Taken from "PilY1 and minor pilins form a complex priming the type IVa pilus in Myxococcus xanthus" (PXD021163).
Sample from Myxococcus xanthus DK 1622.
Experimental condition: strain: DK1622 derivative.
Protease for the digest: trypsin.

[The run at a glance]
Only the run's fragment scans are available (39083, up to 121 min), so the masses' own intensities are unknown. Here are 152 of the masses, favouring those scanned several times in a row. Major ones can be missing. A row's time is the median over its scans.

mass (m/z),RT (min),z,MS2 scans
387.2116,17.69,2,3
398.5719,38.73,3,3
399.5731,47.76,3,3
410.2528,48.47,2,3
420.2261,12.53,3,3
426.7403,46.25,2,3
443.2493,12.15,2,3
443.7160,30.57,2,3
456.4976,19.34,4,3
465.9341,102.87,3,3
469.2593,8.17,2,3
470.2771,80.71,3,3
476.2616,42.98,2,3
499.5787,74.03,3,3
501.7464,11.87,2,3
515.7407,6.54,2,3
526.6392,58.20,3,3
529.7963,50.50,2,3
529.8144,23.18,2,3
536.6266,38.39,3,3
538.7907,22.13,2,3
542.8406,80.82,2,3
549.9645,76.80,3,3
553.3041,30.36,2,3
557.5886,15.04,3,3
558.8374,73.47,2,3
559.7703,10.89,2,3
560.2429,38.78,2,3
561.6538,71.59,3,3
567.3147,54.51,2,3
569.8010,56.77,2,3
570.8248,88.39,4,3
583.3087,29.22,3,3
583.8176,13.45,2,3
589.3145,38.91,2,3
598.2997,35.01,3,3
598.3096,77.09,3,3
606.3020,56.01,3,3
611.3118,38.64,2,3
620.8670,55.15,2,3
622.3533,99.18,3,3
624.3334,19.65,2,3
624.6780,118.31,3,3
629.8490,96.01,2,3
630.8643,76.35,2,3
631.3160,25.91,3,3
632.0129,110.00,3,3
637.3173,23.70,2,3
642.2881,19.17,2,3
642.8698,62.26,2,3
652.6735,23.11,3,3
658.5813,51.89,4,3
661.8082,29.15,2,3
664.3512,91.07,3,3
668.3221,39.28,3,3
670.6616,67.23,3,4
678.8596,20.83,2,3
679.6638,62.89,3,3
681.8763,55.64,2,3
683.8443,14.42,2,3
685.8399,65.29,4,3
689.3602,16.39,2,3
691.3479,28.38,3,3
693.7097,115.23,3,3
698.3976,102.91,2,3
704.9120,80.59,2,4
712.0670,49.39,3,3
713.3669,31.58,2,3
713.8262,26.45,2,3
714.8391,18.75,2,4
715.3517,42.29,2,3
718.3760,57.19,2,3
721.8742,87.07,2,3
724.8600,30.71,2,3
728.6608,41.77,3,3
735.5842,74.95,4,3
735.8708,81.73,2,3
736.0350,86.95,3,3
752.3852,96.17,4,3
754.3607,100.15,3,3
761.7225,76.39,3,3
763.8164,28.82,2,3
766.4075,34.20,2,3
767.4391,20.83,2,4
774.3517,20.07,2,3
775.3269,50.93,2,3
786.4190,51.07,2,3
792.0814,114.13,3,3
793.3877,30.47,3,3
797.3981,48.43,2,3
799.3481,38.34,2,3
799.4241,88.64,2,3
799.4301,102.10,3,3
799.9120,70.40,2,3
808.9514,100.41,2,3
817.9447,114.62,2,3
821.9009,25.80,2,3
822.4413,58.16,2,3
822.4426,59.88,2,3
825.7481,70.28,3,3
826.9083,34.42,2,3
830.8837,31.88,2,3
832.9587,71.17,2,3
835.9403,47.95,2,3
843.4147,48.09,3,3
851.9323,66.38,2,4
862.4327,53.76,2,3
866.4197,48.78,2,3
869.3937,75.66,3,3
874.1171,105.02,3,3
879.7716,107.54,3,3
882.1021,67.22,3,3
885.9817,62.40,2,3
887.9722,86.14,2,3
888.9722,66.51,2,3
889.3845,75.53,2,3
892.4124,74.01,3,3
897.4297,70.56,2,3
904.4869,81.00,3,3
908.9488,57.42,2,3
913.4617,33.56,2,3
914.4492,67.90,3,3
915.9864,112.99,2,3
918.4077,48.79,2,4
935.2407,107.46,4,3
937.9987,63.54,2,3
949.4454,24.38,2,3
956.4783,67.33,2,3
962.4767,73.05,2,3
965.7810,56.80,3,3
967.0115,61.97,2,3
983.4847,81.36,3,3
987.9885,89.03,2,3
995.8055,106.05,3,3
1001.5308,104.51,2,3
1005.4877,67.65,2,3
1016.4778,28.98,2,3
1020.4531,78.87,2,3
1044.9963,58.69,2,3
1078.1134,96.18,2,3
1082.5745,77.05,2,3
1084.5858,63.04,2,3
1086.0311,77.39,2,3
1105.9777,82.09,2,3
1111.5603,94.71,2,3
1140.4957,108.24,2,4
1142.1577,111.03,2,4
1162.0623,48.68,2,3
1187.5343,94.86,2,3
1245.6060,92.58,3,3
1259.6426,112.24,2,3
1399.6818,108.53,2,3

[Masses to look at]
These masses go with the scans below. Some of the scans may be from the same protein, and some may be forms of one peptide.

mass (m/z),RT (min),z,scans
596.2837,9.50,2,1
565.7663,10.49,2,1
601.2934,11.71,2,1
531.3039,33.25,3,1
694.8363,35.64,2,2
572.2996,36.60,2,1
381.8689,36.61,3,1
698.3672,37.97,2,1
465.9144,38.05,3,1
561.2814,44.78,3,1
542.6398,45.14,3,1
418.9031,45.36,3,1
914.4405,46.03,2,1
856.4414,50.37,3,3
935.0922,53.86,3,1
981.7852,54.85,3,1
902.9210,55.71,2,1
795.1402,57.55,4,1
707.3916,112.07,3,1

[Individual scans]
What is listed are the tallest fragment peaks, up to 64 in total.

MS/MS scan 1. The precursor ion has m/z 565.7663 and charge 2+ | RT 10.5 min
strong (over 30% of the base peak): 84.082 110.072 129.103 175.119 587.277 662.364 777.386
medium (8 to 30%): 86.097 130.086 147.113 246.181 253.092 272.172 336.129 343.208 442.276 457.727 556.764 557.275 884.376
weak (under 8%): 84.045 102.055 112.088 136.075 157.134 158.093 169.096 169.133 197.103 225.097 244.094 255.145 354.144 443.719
Putative IDs: {"ESHDGYVAPR": "99%"}
Protein: Non-ribosomal peptide synthase (MXAN_4596, Q1D3K9)
Matched peaks: 175.119 -> y1 | 272.172 -> y2 | 343.208 -> y3 | 442.276 -> y4 | 662.364 -> y6 | 777.386 -> y7 | 457.727 -> y8^2 | 354.144 -> b3 | 158.093 -> y1-NH3 | 255.145 -> y2-NH3 | 336.129 -> b3-H2O | 102.055 -> a1 | 556.764 -> precursor-H2O^2 | 169.096 -> int. AP | 197.103 -> int. SH-CO | 225.097 -> int. SH | 253.092 -> int. HD | 84.045 -> Imm-E-H2O | 110.072 -> Imm-H | 112.088 -> Imm-R-NH3 | 136.075 -> Imm-Y

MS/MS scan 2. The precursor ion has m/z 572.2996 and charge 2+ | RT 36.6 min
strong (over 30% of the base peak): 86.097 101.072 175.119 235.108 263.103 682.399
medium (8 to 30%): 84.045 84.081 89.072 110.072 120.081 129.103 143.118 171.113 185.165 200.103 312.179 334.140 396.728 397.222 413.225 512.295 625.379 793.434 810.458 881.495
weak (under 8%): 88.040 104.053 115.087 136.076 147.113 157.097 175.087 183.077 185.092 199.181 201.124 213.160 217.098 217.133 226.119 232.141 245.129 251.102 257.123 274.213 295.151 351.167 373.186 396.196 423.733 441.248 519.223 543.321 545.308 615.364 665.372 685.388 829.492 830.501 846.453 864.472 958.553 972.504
Putative IDs: {"DFAQGLVTHR": "99%"}
Protein: Indole-3-glycerol phosphate synthase (trpC, Q1CZH5)
Matched peaks: 175.119 -> y1 | 312.179 -> y2 | 413.225 -> y3 | 512.295 -> y4 | 625.379 -> y5 | 682.399 -> y6 | 810.458 -> y7 | 881.495 -> y8 | 441.248 -> y8^2 | 263.103 -> b2 | 334.140 -> b3 | 519.223 -> b5 | 295.151 -> y2-NH3 | 396.196 -> y3-NH3 | 665.372 -> y6-NH3 | 793.434 -> y7-NH3 | 396.728 -> y7-H2O^2 | 397.222 -> y7-NH3^2 | 864.472 -> y8-NH3 | 88.040 -> a1 | 235.108 -> a2 | 143.118 -> int. GL-CO | 171.113 -> int. GL | 185.165 -> int. LV-CO | 200.103 -> int. AQ | 201.124 -> int. VT | 213.160 -> int. LV | 257.123 -> int. AQG | 84.045 -> Imm-Q-NH3 | 86.097 -> Imm-L/I | 101.072 -> Imm-Q | 110.072 -> Imm-H | 120.081 -> Imm-F

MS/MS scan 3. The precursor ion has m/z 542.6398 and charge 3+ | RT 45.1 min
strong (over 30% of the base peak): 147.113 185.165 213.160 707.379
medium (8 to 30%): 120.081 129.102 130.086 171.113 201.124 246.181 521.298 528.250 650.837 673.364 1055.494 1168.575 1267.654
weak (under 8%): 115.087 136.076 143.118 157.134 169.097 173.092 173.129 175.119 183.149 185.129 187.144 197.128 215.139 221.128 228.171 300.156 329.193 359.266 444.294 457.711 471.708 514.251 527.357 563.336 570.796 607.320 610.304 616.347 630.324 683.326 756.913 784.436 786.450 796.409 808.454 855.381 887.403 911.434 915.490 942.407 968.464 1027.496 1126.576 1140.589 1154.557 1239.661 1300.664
Putative IDs: {"LVISGDTRPC[+57.0215]PALVK": "99%"}
Protein: Ribonuclease Z (rnz, Q1DEJ2)
Matched peaks: 147.113 -> y1 | 246.181 -> y2 | 359.266 -> y3 | 527.357 -> y5 | 784.436 -> y7 | 521.298 -> y9^2 | 607.320 -> y11^2 | 1300.664 -> y12 | 650.837 -> y12^2 | 707.379 -> y13^2 | 756.913 -> y14^2 | 213.160 -> b2 | 1267.654 -> b12 | 129.102 -> y1-H2O | 130.086 -> y1-NH3 | 228.171 -> y2-H2O | 185.165 -> a2 | 157.134 -> int. AL-CO | 169.097 -> int. PA | 173.129 -> int. IS-CO | 185.129 -> int. AL | 201.124 -> int. IS

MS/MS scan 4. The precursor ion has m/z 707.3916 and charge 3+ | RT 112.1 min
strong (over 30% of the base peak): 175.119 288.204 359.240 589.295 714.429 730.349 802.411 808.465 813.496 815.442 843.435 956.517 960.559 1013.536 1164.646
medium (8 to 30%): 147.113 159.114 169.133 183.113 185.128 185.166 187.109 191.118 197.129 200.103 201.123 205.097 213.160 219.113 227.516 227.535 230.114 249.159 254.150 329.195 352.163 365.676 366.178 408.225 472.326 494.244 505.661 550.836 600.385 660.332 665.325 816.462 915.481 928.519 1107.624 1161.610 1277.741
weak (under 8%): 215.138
Putative IDs: {"SRAETQGLIGFFVNQLALR": "99%"}
Protein: Non-ribosomal peptide synthase (MXAN_4596, Q1D3K9)
Matched peaks: 175.119 -> y1 | 288.204 -> y2 | 359.240 -> y3 | 472.326 -> y4 | 600.385 -> y5 | 714.429 -> y6 | 813.496 -> y7 | 960.559 -> y8 | 1107.624 -> y9 | 1164.646 -> y10 | 1277.741 -> y11 | 730.349 -> b7 | 365.676 -> b7^2 | 843.435 -> b8 | 956.517 -> b9 | 1013.536 -> b10 | 815.442 -> a8 | 928.519 -> a9 | 185.128 -> int. LA | 205.097 -> int. GF | 230.114 -> int. TQ | 352.163 -> int. GFF

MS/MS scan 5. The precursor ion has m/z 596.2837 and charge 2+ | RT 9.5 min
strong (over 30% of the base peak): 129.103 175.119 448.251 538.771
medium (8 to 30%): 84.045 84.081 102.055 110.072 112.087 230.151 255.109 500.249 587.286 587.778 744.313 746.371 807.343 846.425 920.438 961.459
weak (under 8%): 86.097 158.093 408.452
Putative IDs: {"DRIDEDTATR": "99%"}
Protein: Non-ribosomal peptide synthase (MXAN_4596, Q1D3K9)
Matched peaks: 175.119 -> y1 | 448.251 -> y4 | 807.343 -> y7 | 920.438 -> y8 | 538.771 -> y9^2 | 500.249 -> b4 | 744.313 -> b6 | 158.093 -> y1-NH3 | 255.109 -> b2-NH3 | 587.286 -> precursor-H2O^2 | 587.778 -> precursor-NH3^2 | 84.045 -> Imm-E-H2O | 86.097 -> Imm-L/I | 102.055 -> Imm-E | 112.087 -> Imm-R-NH3

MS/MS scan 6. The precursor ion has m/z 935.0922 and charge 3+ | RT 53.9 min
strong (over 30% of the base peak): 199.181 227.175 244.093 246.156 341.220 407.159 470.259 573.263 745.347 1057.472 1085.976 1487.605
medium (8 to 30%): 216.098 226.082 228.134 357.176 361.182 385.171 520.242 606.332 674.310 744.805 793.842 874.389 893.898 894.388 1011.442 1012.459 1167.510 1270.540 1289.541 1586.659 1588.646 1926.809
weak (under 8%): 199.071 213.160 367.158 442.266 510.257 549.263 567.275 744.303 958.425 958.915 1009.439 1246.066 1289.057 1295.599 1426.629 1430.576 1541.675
Putative IDs: {"LINEYGPTETVVGC[+57.0215]C[+57.0215]VHEATPDDAR": "99%"}
Protein: Non-ribosomal peptide synthase (MXAN_4596, Q1D3K9)
Matched peaks: 246.156 -> y2 | 361.182 -> y3 | 573.263 -> y5 | 674.310 -> y6 | 745.347 -> y7 | 874.389 -> y8 | 1011.442 -> y9 | 1270.540 -> y11 | 1430.576 -> y12 | 1487.605 -> y13 | 744.303 -> y13^2 | 1586.659 -> y14 | 793.842 -> y14^2 | 893.898 -> y16^2 | 958.425 -> y17^2 | 1057.472 -> y19^2 | 1085.976 -> y20^2 | 1167.510 -> y21^2 | 1289.057 -> y23^2 | 227.175 -> b2 | 341.220 -> b3 | 470.259 -> b4 | 199.181 -> a2 | 442.266 -> a4 | 216.098 -> int. NE-CO | 226.082 -> int. NE-H2O | 228.134 -> int. IN | 244.093 -> int. NE | 357.176 -> int. INE | 385.171 -> int. GPTE | 407.159 -> int. NEY | 520.242 -> int. INEY | 744.805 -> y13^2+i

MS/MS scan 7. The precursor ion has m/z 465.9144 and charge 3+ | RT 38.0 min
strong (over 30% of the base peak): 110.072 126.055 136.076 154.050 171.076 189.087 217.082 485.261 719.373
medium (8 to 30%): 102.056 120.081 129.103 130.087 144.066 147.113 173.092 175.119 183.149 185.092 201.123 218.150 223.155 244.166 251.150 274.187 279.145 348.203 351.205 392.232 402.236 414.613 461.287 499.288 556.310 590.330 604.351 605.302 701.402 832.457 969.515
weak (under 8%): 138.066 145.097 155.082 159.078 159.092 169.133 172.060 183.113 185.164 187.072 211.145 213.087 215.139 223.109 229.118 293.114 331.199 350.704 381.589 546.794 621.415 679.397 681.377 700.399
Putative IDs: {"SEPIHLYGPPSAK": "99%"}
Protein: Ribonuclease Z (rnz, Q1DEJ2)
Matched peaks: 147.113 -> y1 | 218.150 -> y2 | 402.236 -> y4 | 499.288 -> y5 | 556.310 -> y6 | 719.373 -> y7 | 832.457 -> y8 | 969.515 -> y9 | 485.261 -> y9^2 | 590.330 -> y11^2 | 217.082 -> b2 | 129.103 -> y1-H2O | 130.087 -> y1-NH3 | 201.123 -> y2-NH3 | 189.087 -> a2 | 155.082 -> int. GP | 159.078 -> int. SA | 183.149 -> int. PI-CO | 185.092 -> int. PS | 211.145 -> int. PI | 223.155 -> int. IH-CO | 251.150 -> int. IH | 348.203 -> int. PIH | 461.287 -> int. PIHL | 681.377 -> int. PIHLYG | 102.056 -> Imm-E | 110.072 -> Imm-H | 136.076 -> Imm-Y

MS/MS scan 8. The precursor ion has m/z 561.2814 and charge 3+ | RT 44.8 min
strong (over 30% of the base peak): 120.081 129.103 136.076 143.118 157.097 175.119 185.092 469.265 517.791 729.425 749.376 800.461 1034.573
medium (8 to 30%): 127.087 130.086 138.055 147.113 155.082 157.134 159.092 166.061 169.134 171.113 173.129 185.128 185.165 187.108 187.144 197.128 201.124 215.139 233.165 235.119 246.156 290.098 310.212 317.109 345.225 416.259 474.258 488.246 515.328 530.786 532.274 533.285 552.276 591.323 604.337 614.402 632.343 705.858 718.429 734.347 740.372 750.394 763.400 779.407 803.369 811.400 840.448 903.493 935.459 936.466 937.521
Putative IDs: {"SPSGGDFPHADVVAVAR": "99%"}
Protein: Indole-3-glycerol phosphate synthase (trpC, Q1CZH5)
Matched peaks: 175.119 -> y1 | 246.156 -> y2 | 345.225 -> y3 | 416.259 -> y4 | 515.328 -> y5 | 614.402 -> y6 | 729.425 -> y7 | 800.461 -> y8 | 937.521 -> y9 | 469.265 -> y9^2 | 1034.573 -> y10 | 517.791 -> y10^2 | 591.323 -> y11^2 | 705.858 -> y14^2 | 749.376 -> y15^2 | 532.274 -> y16^3 | 185.092 -> b2 | 740.372 -> y15-H2O^2 | 157.097 -> a2 | 143.118 -> int. VA-CO | 171.113 -> int. VA | 235.119 -> int. PH | 317.109 -> int. SGGD | 120.081 -> Imm-F

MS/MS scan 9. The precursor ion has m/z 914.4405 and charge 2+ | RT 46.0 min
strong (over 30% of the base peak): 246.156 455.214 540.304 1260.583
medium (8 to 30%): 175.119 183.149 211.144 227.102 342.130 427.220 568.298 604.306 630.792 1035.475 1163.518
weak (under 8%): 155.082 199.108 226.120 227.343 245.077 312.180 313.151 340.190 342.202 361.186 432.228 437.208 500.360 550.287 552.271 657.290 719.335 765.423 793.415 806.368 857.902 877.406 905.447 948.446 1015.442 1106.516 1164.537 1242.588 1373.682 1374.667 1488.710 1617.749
Putative IDs: {"LPEDLPGASAASDTAADAR": "99%"}
Protein: Non-ribosomal peptide synthase (MXAN_4596, Q1D3K9)
Matched peaks: 175.119 -> y1 | 246.156 -> y2 | 361.186 -> y3 | 432.228 -> y4 | 604.306 -> y6 | 719.335 -> y7 | 806.368 -> y8 | 877.406 -> y9 | 948.446 -> y10 | 1035.475 -> y11 | 1106.516 -> y12 | 1163.518 -> y13 | 1260.583 -> y14 | 630.792 -> y14^2 | 1373.682 -> y15 | 1488.710 -> y16 | 1617.749 -> y17 | 857.902 -> y18^2 | 211.144 -> b2 | 340.190 -> b3 | 455.214 -> b4 | 568.298 -> b5 | 793.415 -> b8 | 1242.588 -> y14-H2O | 437.208 -> b4-H2O | 550.287 -> b5-H2O | 183.149 -> a2 | 427.220 -> a4 | 540.304 -> a5 | 765.423 -> a8 | 905.447 -> precursor-H2O^2 | 155.082 -> int. PG | 199.108 -> int. PE-CO | 226.120 -> int. PGA | 227.102 -> int. PE | 245.077 -> int. ED | 313.151 -> int. PGAS | 342.130 -> int. PED | 552.271 -> int. PEDLP

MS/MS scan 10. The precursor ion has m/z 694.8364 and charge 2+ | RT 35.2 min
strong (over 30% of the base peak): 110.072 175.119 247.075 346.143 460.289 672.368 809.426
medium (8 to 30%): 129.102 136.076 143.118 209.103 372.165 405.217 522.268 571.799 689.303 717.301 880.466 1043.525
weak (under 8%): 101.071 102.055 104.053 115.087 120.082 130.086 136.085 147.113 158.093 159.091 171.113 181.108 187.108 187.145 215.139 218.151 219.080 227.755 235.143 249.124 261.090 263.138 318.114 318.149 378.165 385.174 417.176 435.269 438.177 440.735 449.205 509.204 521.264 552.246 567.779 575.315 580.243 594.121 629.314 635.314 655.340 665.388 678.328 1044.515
Putative IDs: {"MDVYAHPDATLR": "99%"}
Protein: Serine protease (MXAN_6352, Q1CYP7)
Matched peaks: 175.119 -> y1 | 460.289 -> y4 | 575.315 -> y5 | 672.368 -> y6 | 809.426 -> y7 | 405.217 -> y7^2 | 880.466 -> y8 | 440.735 -> y8^2 | 1043.525 -> y9 | 522.268 -> y9^2 | 571.799 -> y10^2 | 629.314 -> y11^2 | 247.075 -> b2 | 346.143 -> b3 | 509.204 -> b4 | 580.243 -> b5 | 717.301 -> b6 | 158.093 -> y1-NH3 | 655.340 -> y6-NH3 | 219.080 -> a2 | 318.149 -> a3 | 552.246 -> a5 | 689.303 -> a6 | 181.108 -> int. AH-CO | 187.145 -> int. TL-CO | 209.103 -> int. AH | 215.139 -> int. TL | 235.143 -> int. VY-CO | 263.138 -> int. VY | 372.165 -> int. YAH | 378.165 -> int. DVY | 385.174 -> int. PDAT | 449.205 -> int. DVYA | 104.053 -> Imm-M | 110.072 -> Imm-H | 136.076 -> Imm-Y

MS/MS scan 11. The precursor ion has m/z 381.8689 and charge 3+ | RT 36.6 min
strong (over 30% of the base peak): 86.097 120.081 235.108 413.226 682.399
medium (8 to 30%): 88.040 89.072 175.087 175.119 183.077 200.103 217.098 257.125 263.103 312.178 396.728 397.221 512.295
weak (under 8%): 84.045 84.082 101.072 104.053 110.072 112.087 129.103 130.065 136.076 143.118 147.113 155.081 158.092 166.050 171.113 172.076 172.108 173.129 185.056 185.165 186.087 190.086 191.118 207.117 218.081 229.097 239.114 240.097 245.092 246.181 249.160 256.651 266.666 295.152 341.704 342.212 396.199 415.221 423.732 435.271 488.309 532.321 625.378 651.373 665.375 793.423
The same neutral mass as scan 2, at another charge and at about the same time. Shared peaks include that scan's b2, y1, y2, y3, y4, y5 and y6.
Putative IDs: {"DFAQGLVTHR": "99%"}
Protein: Indole-3-glycerol phosphate synthase (trpC, Q1CZH5)
Matched peaks: 175.119 -> y1 | 312.178 -> y2 | 413.226 -> y3 | 207.117 -> y3^2 | 512.295 -> y4 | 256.651 -> y4^2 | 625.378 -> y5 | 682.399 -> y6 | 341.704 -> y6^2 | 263.103 -> b2 | 158.092 -> y1-NH3 | 295.152 -> y2-NH3 | 396.199 -> y3-NH3 | 665.375 -> y6-NH3 | 396.728 -> y7-H2O^2 | 397.221 -> y7-NH3^2 | 245.092 -> b2-H2O | 88.040 -> a1 | 235.108 -> a2 | 143.118 -> int. GL-CO | 171.113 -> int. GL | 172.108 -> int. AQ-CO | 186.087 -> int. QG | 200.103 -> int. AQ | 239.114 -> int. TH | 257.125 -> int. AQG | 84.045 -> Imm-Q-NH3 | 86.097 -> Imm-L/I | 101.072 -> Imm-Q | 110.072 -> Imm-H | 112.087 -> Imm-R-NH3 | 120.081 -> Imm-F

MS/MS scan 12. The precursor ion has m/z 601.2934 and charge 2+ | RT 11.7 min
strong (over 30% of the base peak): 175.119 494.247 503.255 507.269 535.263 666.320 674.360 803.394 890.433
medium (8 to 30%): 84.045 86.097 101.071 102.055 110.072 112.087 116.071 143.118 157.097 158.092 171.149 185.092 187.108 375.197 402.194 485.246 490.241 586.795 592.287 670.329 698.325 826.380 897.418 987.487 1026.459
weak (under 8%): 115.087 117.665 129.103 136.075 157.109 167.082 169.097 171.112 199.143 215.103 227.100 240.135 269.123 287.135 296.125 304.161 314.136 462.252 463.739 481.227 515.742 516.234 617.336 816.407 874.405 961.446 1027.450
Putative IDs: {"VDPSEGNTQVR": "99%"}
Protein: Uncharacterized protein (MXAN_0266, Q1DFM6)
Matched peaks: 175.119 -> y1 | 617.336 -> y5 | 674.360 -> y6 | 803.394 -> y7 | 890.433 -> y8 | 987.487 -> y9 | 494.247 -> y9^2 | 215.103 -> b2 | 157.109 -> y1-H2O | 158.092 -> y1-NH3 | 485.246 -> y9-H2O^2 | 187.108 -> a2 | 592.287 -> precursor-H2O^2 | 296.125 -> int. PSE-H2O | 314.136 -> int. PSE | 84.045 -> Imm-E-H2O | 101.071 -> Imm-Q | 102.055 -> Imm-E | 112.087 -> Imm-R-NH3

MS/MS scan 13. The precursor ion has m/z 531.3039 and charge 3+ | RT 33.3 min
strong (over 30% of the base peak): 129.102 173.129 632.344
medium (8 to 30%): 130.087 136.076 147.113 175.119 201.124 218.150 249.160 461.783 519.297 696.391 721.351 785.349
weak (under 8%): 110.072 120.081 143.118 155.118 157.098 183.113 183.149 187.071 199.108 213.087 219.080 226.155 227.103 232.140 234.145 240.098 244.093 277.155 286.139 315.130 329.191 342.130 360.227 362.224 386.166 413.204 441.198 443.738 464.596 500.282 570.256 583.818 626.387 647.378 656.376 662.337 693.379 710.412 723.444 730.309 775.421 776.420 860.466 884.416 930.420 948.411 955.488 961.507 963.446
Putative IDs: {"TVKPEDVLGAPRPGR": "99%"}
Protein: Ribonuclease Z (rnz, Q1DEJ2)
Matched peaks: 175.119 -> y1 | 232.140 -> y2 | 329.191 -> y3 | 710.412 -> y7 | 461.783 -> y9^2 | 519.297 -> y10^2 | 583.818 -> y11^2 | 696.391 -> y13^2 | 464.596 -> y13^3 | 201.124 -> b2 | 693.379 -> y7-NH3 | 183.113 -> b2-H2O | 173.129 -> a2 | 342.130 -> int. PED | 441.198 -> int. PEDV

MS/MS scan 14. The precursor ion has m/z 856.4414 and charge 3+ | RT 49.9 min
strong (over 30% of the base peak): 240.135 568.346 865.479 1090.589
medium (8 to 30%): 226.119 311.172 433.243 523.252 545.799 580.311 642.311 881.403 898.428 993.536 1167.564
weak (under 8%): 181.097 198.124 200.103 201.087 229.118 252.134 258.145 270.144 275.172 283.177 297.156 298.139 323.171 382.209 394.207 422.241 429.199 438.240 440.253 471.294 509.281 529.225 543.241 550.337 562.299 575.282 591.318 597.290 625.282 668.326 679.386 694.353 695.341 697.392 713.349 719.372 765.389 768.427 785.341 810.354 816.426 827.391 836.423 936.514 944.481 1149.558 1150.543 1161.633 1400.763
Putative IDs: no confident match

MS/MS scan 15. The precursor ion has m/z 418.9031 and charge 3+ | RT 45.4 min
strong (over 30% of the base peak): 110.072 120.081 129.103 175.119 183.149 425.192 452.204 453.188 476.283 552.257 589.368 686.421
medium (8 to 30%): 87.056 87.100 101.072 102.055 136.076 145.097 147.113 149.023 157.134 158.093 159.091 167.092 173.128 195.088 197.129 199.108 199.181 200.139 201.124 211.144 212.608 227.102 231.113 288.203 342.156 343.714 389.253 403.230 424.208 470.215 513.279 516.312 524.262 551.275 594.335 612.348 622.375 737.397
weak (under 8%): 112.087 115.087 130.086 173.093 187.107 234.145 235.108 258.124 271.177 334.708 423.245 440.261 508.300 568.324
Putative IDs: {"QFGHVPLSTLR": "99%"}
Protein: Non-ribosomal peptide synthase (MXAN_4596, Q1D3K9)
Matched peaks: 175.119 -> y1 | 288.203 -> y2 | 389.253 -> y3 | 476.283 -> y4 | 589.368 -> y5 | 686.421 -> y6 | 343.714 -> y6^2 | 470.215 -> b4 | 158.093 -> y1-NH3 | 271.177 -> y2-NH3 | 334.708 -> y6-H2O^2 | 258.124 -> b2-H2O | 452.204 -> b4-H2O | 453.188 -> b4-NH3 | 551.275 -> b5-H2O | 552.257 -> b5-NH3 | 101.072 -> a1 | 167.092 -> int. GH-CO | 173.128 -> int. LS-CO | 183.149 -> int. PL-CO | 195.088 -> int. GH | 197.129 -> int. VP | 201.124 -> int. LS | 211.144 -> int. PL | 342.156 -> int. FGH | 110.072 -> Imm-H | 112.087 -> Imm-R-NH3 | 120.081 -> Imm-F

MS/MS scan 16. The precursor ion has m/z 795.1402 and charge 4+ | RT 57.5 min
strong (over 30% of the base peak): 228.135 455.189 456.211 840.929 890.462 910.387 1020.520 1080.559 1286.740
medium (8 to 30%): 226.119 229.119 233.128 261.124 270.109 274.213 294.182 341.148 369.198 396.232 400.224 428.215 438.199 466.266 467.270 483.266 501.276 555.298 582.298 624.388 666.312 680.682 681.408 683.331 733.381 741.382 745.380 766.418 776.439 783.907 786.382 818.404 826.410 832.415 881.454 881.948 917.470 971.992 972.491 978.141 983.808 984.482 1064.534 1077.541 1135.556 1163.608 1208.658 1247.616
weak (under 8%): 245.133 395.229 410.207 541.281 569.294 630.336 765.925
Putative IDs: no peptide assigned

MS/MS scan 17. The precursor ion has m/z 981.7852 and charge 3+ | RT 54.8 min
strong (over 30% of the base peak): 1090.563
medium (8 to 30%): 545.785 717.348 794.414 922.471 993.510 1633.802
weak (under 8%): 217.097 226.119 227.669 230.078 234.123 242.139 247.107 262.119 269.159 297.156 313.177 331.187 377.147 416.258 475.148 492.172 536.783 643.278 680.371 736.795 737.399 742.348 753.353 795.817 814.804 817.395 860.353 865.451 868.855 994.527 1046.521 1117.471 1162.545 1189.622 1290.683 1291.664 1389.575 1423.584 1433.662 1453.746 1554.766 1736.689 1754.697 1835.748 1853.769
Putative IDs: {"FNDDGAGC[+57.0215]GSLSHATYTVPAGAGGTYQIR": "99%"}
Protein: Serine protease (MXAN_6352, Q1CYP7)
Matched peaks: 416.258 -> y3 | 680.371 -> y5 | 737.399 -> y6 | 794.414 -> y7 | 865.451 -> y8 | 922.471 -> y9 | 993.510 -> y10 | 1090.563 -> y11 | 545.785 -> y11^2 | 1189.622 -> y12 | 1290.683 -> y13 | 1453.746 -> y14 | 1554.766 -> y15 | 1162.545 -> y23^2 | 262.119 -> b2 | 377.147 -> b3 | 492.172 -> b4 | 1389.575 -> b14 | 1754.697 -> b17 | 1853.769 -> b18 | 536.783 -> y11-H2O^2 | 475.148 -> b4-NH3 | 736.795 -> b15-H2O^2 | 1736.689 -> b17-H2O | 868.855 -> b17-H2O^2 | 1835.748 -> b18-H2O | 234.123 -> a2 | 226.119 -> int. PAG | 230.078 -> int. ND | 297.156 -> int. PAGA

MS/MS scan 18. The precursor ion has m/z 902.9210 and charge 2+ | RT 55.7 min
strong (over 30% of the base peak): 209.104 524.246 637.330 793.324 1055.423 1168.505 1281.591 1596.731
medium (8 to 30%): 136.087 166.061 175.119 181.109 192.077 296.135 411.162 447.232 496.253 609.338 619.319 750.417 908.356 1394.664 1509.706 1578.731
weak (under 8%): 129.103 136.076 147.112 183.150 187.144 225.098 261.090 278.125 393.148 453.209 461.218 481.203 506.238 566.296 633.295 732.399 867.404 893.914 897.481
Putative IDs: {"AHSDLLLFDC[+57.0215]GEGSQR": "99%"}
Protein: Ribonuclease Z (rnz, Q1DEJ2)
Matched peaks: 175.119 -> y1 | 447.232 -> y4 | 633.295 -> y6 | 793.324 -> y7 | 908.356 -> y8 | 1055.423 -> y9 | 1168.505 -> y10 | 1281.591 -> y11 | 1394.664 -> y12 | 1509.706 -> y13 | 1596.731 -> y14 | 867.404 -> y15^2 | 209.104 -> b2 | 296.135 -> b3 | 411.162 -> b4 | 524.246 -> b5 | 637.330 -> b6 | 750.417 -> b7 | 897.481 -> b8 | 1578.731 -> y14-H2O | 278.125 -> b3-H2O | 393.148 -> b4-H2O | 506.238 -> b5-H2O | 619.319 -> b6-H2O | 732.399 -> b7-H2O | 181.109 -> a2 | 496.253 -> a5 | 609.338 -> a6 | 893.914 -> precursor-H2O^2 | 225.098 -> int. HS | 453.209 -> int. HSDL

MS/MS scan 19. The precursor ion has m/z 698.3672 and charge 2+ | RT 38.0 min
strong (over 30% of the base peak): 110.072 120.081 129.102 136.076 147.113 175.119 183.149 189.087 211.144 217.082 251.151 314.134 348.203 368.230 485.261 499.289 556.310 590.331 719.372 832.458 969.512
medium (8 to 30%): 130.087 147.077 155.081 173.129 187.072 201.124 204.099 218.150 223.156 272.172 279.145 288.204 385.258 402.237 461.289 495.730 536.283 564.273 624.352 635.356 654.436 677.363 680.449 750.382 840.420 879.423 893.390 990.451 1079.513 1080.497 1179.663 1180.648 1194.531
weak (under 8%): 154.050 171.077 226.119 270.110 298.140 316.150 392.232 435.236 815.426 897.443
The same neutral mass as scan 7, at another charge and at about the same time. Recurring here: that scan's y4, y5, y6, y7, y8, y9, y9^2 and y11^2.
Putative IDs: {"SEPIHLYGPPSAK": "99%"}
Protein: Ribonuclease Z (rnz, Q1DEJ2)
Matched peaks: 147.113 -> y1 | 218.150 -> y2 | 402.237 -> y4 | 499.289 -> y5 | 556.310 -> y6 | 719.372 -> y7 | 832.458 -> y8 | 969.512 -> y9 | 485.261 -> y9^2 | 1179.663 -> y11 | 590.331 -> y11^2 | 217.082 -> b2 | 314.134 -> b3 | 564.273 -> b5 | 677.363 -> b6 | 840.420 -> b7 | 897.443 -> b8 | 129.102 -> y1-H2O | 130.087 -> y1-NH3 | 201.124 -> y2-NH3 | 815.426 -> y8-NH3 | 189.087 -> a2 | 536.283 -> a5 | 155.081 -> int. GP | 183.149 -> int. PI-CO | 211.144 -> int. PI | 223.156 -> int. IH-CO | 251.151 -> int. IH | 348.203 -> int. PIH | 461.289 -> int. PIHL | 624.352 -> int. PIHLY | 110.072 -> Imm-H | 136.076 -> Imm-Y

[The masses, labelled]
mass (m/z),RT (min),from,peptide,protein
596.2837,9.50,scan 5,DRIDEDTATR,Non-ribosomal peptide synthase (Q1D3K9)
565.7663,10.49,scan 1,ESHDGYVAPR,Non-ribosomal peptide synthase (Q1D3K9)
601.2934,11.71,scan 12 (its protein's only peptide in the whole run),VDPSEGNTQVR,Uncharacterized protein (Q1DFM6) (rests on one peptide)
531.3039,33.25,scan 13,TVKPEDVLGAPRPGR,rnz
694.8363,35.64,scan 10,MDVYAHPDATLR,Serine protease (Q1CYP7)
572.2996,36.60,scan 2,DFAQGLVTHR,trpC
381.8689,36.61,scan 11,DFAQGLVTHR,trpC
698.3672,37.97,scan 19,SEPIHLYGPPSAK,rnz
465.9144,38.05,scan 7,SEPIHLYGPPSAK,rnz
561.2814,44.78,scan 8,SPSGGDFPHADVVAVAR,trpC
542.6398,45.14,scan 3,LVISGDTRPC[+57.0215]PALVK,rnz
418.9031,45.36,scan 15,QFGHVPLSTLR,Non-ribosomal peptide synthase (Q1D3K9)
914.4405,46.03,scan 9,LPEDLPGASAASDTAADAR,Non-ribosomal peptide synthase (Q1D3K9)
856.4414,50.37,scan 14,unassigned,-
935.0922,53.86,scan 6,LINEYGPTETVVGC[+57.0215]C[+57.0215]VHEATPDDAR,Non-ribosomal peptide synthase (Q1D3K9)
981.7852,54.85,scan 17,FNDDGAGC[+57.0215]GSLSHATYTVPAGAGGTYQIR,Serine protease (Q1CYP7)
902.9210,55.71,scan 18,AHSDLLLFDC[+57.0215]GEGSQR,rnz
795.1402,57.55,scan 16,unassigned,-
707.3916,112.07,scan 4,SRAETQGLIGFFVNQLALR,Non-ribosomal peptide synthase (Q1D3K9)

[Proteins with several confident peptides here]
- Scans 1, 4, 5, 6, 9 and 15: 6 peptides of Non-ribosomal peptide synthase (MXAN_4596, Q1D3K9). These scans cover residues 350-368, 818-842, 1036-1045, 1331-1349, 1919-1929 and 1997-2006 of its 2048 residues.
- Scans 2, 8 and 11: 2 peptides of Indole-3-glycerol phosphate synthase (trpC, Q1CZH5). These scans cover residues 34-43 and 58-74 of its 262 residues.
- Scans 3, 7, 13, 18 and 19: 4 peptides of Ribonuclease Z (rnz, Q1DEJ2). These scans cover residues 29-44, 84-96, 189-203 and 205-219 of its 307 residues.
- Scans 10 and 17: 2 peptides of Serine protease (MXAN_6352, Q1CYP7). These scans cover residues 51-62 and 499-527 of its 545 residues.